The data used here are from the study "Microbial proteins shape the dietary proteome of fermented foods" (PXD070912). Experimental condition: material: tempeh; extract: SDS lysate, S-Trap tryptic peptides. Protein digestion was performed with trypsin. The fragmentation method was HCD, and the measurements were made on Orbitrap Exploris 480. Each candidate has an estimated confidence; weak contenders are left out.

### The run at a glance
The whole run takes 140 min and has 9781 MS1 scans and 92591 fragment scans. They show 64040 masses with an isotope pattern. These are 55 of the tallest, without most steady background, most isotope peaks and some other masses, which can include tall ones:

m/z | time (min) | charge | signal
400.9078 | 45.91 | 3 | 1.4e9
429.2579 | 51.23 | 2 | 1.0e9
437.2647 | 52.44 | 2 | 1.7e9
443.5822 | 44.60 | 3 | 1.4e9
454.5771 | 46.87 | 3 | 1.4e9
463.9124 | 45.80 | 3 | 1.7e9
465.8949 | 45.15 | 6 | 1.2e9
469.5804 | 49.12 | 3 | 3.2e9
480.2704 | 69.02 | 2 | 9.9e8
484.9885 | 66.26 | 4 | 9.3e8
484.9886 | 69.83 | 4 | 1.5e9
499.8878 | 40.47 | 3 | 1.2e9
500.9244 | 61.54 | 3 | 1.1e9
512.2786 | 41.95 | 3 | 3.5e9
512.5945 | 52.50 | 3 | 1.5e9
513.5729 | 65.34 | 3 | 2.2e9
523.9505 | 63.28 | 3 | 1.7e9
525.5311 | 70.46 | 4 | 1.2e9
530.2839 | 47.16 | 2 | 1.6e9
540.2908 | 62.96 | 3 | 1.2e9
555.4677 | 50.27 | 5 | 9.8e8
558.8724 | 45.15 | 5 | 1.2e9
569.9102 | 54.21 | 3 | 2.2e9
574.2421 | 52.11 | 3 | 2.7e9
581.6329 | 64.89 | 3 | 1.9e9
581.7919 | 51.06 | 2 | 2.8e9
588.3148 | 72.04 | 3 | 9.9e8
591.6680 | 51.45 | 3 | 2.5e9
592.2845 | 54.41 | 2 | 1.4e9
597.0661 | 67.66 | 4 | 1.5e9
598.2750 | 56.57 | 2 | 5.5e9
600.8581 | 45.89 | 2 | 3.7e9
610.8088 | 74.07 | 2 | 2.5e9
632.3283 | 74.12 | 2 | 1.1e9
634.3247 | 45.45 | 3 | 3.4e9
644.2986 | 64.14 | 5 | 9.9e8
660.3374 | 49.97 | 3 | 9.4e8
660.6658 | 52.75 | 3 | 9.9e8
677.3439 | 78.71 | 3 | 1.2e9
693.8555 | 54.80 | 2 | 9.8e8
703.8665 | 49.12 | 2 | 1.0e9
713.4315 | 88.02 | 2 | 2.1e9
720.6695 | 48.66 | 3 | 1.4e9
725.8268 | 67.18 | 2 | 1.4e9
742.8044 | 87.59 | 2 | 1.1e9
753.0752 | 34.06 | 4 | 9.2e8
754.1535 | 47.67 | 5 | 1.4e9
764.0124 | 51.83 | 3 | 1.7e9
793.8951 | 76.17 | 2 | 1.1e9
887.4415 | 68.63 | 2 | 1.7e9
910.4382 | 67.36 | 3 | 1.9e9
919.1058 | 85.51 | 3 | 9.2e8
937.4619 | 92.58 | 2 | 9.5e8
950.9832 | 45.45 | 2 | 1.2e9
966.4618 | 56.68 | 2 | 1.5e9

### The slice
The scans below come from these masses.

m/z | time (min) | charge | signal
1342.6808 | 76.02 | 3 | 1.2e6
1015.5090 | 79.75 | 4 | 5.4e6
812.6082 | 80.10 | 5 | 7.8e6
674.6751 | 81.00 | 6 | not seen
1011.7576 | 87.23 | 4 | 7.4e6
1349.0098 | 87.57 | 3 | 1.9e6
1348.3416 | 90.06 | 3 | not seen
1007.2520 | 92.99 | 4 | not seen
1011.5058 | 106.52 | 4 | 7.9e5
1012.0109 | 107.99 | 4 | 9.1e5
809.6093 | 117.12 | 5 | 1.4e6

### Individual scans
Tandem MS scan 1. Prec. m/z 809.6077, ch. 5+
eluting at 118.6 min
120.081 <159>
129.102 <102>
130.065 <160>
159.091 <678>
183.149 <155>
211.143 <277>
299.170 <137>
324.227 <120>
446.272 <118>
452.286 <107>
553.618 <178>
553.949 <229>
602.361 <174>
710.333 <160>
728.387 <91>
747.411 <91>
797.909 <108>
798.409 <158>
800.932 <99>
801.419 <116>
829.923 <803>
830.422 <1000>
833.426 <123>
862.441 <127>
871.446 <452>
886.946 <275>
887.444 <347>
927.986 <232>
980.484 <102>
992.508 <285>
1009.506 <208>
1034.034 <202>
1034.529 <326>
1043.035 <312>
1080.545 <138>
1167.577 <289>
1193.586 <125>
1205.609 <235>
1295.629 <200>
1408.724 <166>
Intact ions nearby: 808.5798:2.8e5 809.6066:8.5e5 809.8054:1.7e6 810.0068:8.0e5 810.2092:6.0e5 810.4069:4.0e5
Top hit: LNALKPDNRIESEGGFIETWN(deam)PNNKPFQC(cam)AGVALSR
Conf.: 75%
Alternatives: LNALKPDNRIESEGGFIETWNPNNKPFQC(cam)AGVALSR with an M+1 precursor - 5%
Assignments, assuming the first: y4 at 446.272 | y6 at 602.361 | y8 at 833.426 | y11 at 1205.609 | y15(2+) at 829.923 | y15(3+) at 553.618 | y16(2+) at 887.444 | y17(2+) at 980.484 | b3 at 299.170 | b15(2+) at 797.909 | b16(2+) at 871.446 | b17(2+) at 927.986 | b18(2+) at 992.508 | b19(2+) at 1043.035 | b21(2+) at 1193.586 | b16-18(2+) at 862.441 | b19-18(2+) at 1034.034 | b19-17(2+) at 1034.529 | imm(F) at 120.081 | imm(W) at 159.091 | y15(3+) iso1 at 553.949 | b15(2+) iso1 at 798.409 | y15(2+) iso1 at 830.422

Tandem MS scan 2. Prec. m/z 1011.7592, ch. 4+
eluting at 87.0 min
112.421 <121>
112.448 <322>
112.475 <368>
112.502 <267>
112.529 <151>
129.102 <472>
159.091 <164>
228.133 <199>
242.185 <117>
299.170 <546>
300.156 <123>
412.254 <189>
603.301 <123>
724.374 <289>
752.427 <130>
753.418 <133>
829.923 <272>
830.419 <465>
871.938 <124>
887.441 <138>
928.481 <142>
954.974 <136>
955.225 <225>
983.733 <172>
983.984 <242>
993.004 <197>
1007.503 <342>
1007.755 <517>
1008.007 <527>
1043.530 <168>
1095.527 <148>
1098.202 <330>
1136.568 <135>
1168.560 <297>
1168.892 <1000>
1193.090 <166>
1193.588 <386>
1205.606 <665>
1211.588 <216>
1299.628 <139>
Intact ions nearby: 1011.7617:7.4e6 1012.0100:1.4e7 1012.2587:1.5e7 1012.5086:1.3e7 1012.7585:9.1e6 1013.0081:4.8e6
Top hit: LNALKPDN(deam)RIESEGGFIETWNPNNKPFQC(cam)AGVALSR
Conf.: 70%
Alternatives: none found
Assignments: y11 at 1205.606 | y11(2+) at 603.301 | y13(2+) at 724.374 | y15(2+) at 829.923 | y29(3+) at 1098.202 | y31(3+) at 1168.892 | y32(3+) at 1211.588 | y34(4+) at 954.974 | b2 at 228.133 | b3 at 299.170 | b4 at 412.254 | b7 at 752.427 | b16(2+) at 871.938 | b17(2+) at 928.481 | b18(2+) at 993.004 | b19(2+) at 1043.530 | b20(2+) at 1136.568 | b21(2+) at 1193.588 | b18-18(2+) at 983.984 | precursor-17(4+) at 1007.503 | internal LK at 242.185 | imm(W) at 159.091 | y15(2+) iso1 at 830.419 | y34(4+) iso1 at 955.225 | precursor-17(4+) iso1 at 1007.755 | precursor-17(4+) iso2 at 1008.007

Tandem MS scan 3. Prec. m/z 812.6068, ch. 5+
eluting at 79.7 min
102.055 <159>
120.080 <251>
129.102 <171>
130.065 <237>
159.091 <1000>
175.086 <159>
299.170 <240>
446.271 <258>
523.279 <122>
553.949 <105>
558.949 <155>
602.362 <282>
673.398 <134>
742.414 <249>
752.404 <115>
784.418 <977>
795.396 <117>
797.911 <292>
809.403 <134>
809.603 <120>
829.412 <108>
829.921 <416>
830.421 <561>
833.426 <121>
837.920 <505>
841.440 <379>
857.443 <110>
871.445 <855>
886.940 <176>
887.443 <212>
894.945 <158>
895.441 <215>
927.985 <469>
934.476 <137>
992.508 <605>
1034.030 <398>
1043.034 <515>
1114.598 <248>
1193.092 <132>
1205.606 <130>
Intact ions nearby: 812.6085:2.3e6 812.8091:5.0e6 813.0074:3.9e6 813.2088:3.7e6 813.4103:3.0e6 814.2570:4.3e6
Top hit: LNALKPDNRIESEGGFIETWNP(ox)NNKPFQC(cam)AGVALSR
Conf.: 35%
Alternatives: none found
Assignments: y4 at 446.271 | y6 at 602.362 | y7 at 673.398 | y8 at 833.426 | y11 at 1205.606 | y15(2+) at 837.920 | y15(3+) at 558.949 | y16(2+) at 894.945 | b3 at 299.170 | b15(2+) at 797.911 | b16(2+) at 871.445 | b17(2+) at 927.985 | b18(2+) at 992.508 | b19(2+) at 1043.034 | b21(2+) at 1193.092 | y15-17(2+) at 829.412 | b19-18(2+) at 1034.030 | imm(E) at 102.055 | imm(F) at 120.080 | imm(W) at 159.091 | y16(2+) iso1 at 895.441

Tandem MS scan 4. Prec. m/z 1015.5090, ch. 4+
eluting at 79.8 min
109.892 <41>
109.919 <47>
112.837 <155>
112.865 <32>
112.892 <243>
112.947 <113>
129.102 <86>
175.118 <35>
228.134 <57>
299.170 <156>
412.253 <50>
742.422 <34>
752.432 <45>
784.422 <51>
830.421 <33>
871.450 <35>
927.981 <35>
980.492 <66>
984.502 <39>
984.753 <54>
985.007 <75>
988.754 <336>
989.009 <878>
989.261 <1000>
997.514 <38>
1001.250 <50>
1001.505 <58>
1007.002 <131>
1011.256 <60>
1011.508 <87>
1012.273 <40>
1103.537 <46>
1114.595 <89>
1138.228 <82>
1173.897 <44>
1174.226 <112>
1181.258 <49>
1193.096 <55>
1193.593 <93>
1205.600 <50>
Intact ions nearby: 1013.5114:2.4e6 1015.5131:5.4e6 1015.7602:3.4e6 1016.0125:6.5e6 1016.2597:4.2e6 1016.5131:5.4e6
Top hit: LNALKPDNRIESEGGFIETWNP(ox)NNKPFQC(cam)AGVALSR
Conf.: 25%
Alternatives: LNALKPDNRIESEGGFIETW(ox)NPNNKPFQC(cam)AGVALSR - 10%
Assignments, assuming the first: y1 at 175.118 | y11 at 1205.600 | y31(3+) at 1173.897 | b2 at 228.134 | b3 at 299.170 | b4 at 412.253 | b7 at 752.432 | b16(2+) at 871.450 | b17(2+) at 927.981 | b21(2+) at 1193.096 | b26(3+) at 984.502 | precursor-17(4+) at 1011.256 | precursor-17(4+) iso1 at 1011.508 | y31(3+) iso1 at 1174.226 | b21(2+) iso1 at 1193.593

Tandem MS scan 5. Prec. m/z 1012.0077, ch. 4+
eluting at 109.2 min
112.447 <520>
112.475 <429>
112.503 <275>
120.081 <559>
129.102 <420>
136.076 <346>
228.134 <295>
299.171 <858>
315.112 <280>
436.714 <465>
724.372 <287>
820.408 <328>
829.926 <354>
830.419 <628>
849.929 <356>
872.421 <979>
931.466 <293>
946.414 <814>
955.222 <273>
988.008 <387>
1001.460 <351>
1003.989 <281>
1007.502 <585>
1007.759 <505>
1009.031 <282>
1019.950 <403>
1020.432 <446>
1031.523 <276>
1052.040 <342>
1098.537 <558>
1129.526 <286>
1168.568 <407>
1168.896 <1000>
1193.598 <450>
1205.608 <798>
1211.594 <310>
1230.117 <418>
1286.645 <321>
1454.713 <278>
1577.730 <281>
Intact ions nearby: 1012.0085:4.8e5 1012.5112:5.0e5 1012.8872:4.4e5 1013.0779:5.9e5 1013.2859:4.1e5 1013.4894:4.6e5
Top hit: LNALKPDN(deam)RIESEGGFIETWNPNNKPFQC(cam)AGVALSR with an M+1 precursor
Conf.: 45%
Alternatives: none found
Assignments: y11 at 1205.608 | y13(2+) at 724.372 | y15(2+) at 829.926 | y26(2+) at 1454.713 | y31(3+) at 1168.896 | y32(3+) at 1211.594 | b2 at 228.134 | b3 at 299.171 | b21(2+) at 1193.598 | precursor-17(4+) at 1007.502 | imm(F) at 120.081 | precursor-17(4+) iso1 at 1007.759

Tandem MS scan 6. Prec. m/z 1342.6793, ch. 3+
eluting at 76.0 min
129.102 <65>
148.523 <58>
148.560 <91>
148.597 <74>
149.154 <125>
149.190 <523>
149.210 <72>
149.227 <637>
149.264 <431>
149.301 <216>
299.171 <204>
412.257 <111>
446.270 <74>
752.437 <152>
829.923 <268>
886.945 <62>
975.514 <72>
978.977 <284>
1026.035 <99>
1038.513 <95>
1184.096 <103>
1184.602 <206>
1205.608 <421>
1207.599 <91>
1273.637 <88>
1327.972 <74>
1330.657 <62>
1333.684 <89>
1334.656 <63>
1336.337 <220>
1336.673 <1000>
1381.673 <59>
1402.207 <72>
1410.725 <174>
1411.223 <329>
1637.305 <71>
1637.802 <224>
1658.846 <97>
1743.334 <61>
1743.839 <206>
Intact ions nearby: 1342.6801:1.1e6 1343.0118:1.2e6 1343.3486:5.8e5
Top hit: LNALKPDN(-nh3)RIESEGGFIETWNPNNKPFQC(cam)AGVALSR
Conf.: 15%
Alternatives: LNALKPDNRIESEGGFIETWN(-nh3)PNNKPFQC(cam)AGVALSR - 15%
Assignments, assuming the first: y4 at 446.270 | y11 at 1205.608 | y12 at 1333.684 | y15 at 1658.846 | y15(2+) at 829.923 | y16(2+) at 886.945 | y29(2+) at 1637.802 | y31(2+) at 1743.839 | b3 at 299.171 | b4 at 412.257 | b7 at 752.437 | b21(2+) at 1184.602 | b25(2+) at 1411.223 | y23-17(2+) at 1273.637 | y25-17(2+) at 1381.673 | b25-18(2+) at 1402.207 | precursor-18(3+) at 1336.673

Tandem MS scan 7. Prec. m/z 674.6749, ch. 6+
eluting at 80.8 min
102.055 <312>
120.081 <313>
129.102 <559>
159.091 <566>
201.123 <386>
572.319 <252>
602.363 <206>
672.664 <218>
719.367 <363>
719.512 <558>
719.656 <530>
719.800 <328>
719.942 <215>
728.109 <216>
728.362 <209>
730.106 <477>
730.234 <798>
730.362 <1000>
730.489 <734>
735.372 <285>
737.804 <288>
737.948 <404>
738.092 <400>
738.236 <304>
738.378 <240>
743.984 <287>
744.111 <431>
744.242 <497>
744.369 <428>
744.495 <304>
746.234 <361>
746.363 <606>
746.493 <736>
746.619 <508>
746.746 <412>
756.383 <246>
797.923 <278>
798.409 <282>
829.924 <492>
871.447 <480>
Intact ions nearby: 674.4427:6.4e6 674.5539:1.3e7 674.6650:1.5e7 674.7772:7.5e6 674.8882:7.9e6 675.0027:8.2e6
Top hit: LNALKPDNRIESEGGFIETWNPNNKPFQC(cam)AGVALSR
Conf.: 60%
Alternatives: none found
Assignments: y6 at 602.363 | y15(2+) at 829.924 | y19(3+) at 730.362 | b15(2+) at 797.923 | b16(2+) at 871.447 | imm(E) at 102.055 | imm(F) at 120.081 | imm(W) at 159.091

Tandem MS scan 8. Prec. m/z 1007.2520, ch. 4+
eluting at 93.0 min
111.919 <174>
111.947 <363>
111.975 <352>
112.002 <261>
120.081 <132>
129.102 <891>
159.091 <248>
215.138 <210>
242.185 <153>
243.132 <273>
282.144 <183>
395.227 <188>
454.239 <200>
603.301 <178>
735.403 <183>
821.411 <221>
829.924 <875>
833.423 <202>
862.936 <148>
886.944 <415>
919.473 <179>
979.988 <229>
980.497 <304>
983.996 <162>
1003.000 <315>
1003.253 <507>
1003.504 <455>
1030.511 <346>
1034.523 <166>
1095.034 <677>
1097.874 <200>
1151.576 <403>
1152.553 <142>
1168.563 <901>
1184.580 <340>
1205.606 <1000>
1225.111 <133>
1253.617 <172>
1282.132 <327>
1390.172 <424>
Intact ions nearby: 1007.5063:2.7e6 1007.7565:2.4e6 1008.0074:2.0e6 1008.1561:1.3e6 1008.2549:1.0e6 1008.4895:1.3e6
Top hit: LN(-nh3)ALKPDNRIESEGGFIETWNPNNKPFQC(cam)AGVALSR
Conf.: 35%
Alternatives: none found
Assignments: y8 at 833.423 | y11 at 1205.606 | y11(2+) at 603.301 | y15(2+) at 829.924 | y16(2+) at 886.944 | y17(2+) at 979.988 | y18(2+) at 1030.511 | y19(2+) at 1095.034 | y20(2+) at 1151.576 | y21(2+) at 1225.111 | y22(2+) at 1253.617 | y23(2+) at 1282.132 | y25(2+) at 1390.172 | y29(3+) at 1097.874 | y31(3+) at 1168.563 | b3 at 282.144 | b4 at 395.227 | b7 at 735.403 | b16(2+) at 862.936 | b17(2+) at 919.473 | b18(2+) at 983.996 | b19(2+) at 1034.523 | b21(2+) at 1184.580 | y15-17(2+) at 821.411 | precursor-17(4+) at 1003.000 | internal IE-28 at 215.138 | internal LK at 242.185 | internal IE at 243.132 | internal PNNK at 454.239 | imm(F) at 120.081 | imm(W) at 159.091 | y17(2+) iso1 at 980.497 | precursor-17(4+) iso1 at 1003.253 | precursor-17(4+) iso2 at 1003.504

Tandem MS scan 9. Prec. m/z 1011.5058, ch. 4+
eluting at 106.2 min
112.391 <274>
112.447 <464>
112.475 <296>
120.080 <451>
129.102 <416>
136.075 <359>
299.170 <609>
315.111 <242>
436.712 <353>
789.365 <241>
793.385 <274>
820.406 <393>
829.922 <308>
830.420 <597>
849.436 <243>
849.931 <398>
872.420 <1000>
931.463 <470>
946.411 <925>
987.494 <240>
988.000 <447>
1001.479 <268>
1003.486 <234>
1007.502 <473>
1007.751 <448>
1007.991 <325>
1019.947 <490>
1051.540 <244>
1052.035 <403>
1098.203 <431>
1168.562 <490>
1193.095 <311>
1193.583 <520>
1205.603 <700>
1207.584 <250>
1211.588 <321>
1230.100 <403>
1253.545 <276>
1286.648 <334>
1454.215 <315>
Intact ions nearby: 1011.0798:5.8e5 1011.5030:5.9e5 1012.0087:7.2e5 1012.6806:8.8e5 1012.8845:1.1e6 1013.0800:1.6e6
Top hit: LNALKPDNRIESEGGFIETWNPNNKPFQC(cam)AGVALSR
Conf.: 60%
Alternatives: none found
Assignments: y11 at 1205.603 | y15(2+) at 829.922 | y31(3+) at 1168.562 | b3 at 299.170 | b21(2+) at 1193.095 | b8-17 at 849.436 | imm(F) at 120.080 | y15(2+) iso1 at 830.420

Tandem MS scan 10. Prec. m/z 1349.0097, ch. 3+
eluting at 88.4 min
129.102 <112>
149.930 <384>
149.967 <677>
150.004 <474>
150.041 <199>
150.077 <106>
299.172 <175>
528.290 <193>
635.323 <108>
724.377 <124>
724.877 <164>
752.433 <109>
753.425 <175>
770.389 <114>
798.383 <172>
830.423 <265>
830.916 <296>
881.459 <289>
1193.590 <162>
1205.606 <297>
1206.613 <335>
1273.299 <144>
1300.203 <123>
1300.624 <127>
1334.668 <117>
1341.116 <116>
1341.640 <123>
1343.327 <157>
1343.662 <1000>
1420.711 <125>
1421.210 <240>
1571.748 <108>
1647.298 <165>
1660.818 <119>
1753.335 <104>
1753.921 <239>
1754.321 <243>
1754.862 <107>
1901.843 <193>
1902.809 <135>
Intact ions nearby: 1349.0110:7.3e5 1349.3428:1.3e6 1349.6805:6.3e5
Top hit: LNALKPDN(deam)RIESEGGFIETWNPN(deam)NKPFQC(cam)AGVALSR
Conf.: 20%
Alternatives: LNALKPDNRIESEGGFIETWNPN(deam)N(deam)KPFQC(cam)AGVALSR - 15%; LNALKPDNRIESEGGFIETWN(deam)PN(deam)NKPFQC(cam)AGVALSR - 10%
Assignments, assuming the first: y11 at 1205.606 | y13(2+) at 724.377 | y15(2+) at 830.423 | y29(2+) at 1647.298 | y31(2+) at 1753.335 | y34(3+) at 1273.299 | b3 at 299.172 | b7 at 752.433 | b21(2+) at 1193.590 | b25(2+) at 1420.711 | precursor-17(3+) at 1343.327 | y13(2+) iso1 at 724.877 | y11 iso1 at 1206.613 | b25(2+) iso1 at 1421.210

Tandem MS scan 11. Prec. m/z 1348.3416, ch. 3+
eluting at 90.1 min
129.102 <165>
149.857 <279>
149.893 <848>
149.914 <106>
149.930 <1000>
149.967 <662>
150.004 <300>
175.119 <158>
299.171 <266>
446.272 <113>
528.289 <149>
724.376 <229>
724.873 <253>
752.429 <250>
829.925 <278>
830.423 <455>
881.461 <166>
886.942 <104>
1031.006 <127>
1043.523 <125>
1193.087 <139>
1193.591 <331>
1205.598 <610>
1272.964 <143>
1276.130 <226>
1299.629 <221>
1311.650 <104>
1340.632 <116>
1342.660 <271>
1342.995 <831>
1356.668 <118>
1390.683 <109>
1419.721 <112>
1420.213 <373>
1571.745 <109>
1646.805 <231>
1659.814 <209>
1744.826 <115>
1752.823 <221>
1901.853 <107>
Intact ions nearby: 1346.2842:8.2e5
Top hit: LNALKPDNRIESEGGFIETWNPNNKPFQC(cam)AGVALSR
Conf.: 60%
Alternatives: none found
Assignments: y1 at 175.119 | y4 at 446.272 | y11 at 1205.598 | y13(2+) at 724.376 | y15(2+) at 829.925 | y16(2+) at 886.942 | b3 at 299.171 | b7 at 752.429 | b21(2+) at 1193.087 | b25(2+) at 1419.721 | precursor-17(3+) at 1342.660 | y13(2+) iso1 at 724.873 | y15(2+) iso1 at 830.423 | b21(2+) iso1 at 1193.591 | precursor-17(3+) iso1 at 1342.995

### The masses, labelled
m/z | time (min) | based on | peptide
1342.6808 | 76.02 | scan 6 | LNALKPDN(-nh3)RIESEGGFIETWNPNNKPFQC(cam)AGVALSR (only a guess)
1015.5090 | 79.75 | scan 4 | LNALKPDNRIESEGGFIETWNP(ox)NNKPFQC(cam)AGVALSR (only a guess)
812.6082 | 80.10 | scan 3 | LNALKPDNRIESEGGFIETWNP(ox)NNKPFQC(cam)AGVALSR (only a guess)
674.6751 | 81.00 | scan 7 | LNALKPDNRIESEGGFIETWNPNNKPFQC(cam)AGVALSR (uncertain)
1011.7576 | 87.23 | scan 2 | LNALKPDN(deam)RIESEGGFIETWNPNNKPFQC(cam)AGVALSR (uncertain)
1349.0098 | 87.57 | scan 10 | LNALKPDN(deam)RIESEGGFIETWNPN(deam)NKPFQC(cam)AGVALSR (only a guess)
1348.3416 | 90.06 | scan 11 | LNALKPDNRIESEGGFIETWNPNNKPFQC(cam)AGVALSR (uncertain)
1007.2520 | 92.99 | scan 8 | LN(-nh3)ALKPDNRIESEGGFIETWNPNNKPFQC(cam)AGVALSR (only a guess)
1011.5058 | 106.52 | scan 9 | LNALKPDNRIESEGGFIETWNPNNKPFQC(cam)AGVALSR (uncertain)
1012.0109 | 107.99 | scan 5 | LNALKPDN(deam)RIESEGGFIETWNPNNKPFQC(cam)AGVALSR with an M+1 precursor (only a guess)
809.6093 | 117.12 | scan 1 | LNALKPDNRIESEGGFIETWN(deam)PNNKPFQC(cam)AGVALSR (uncertain)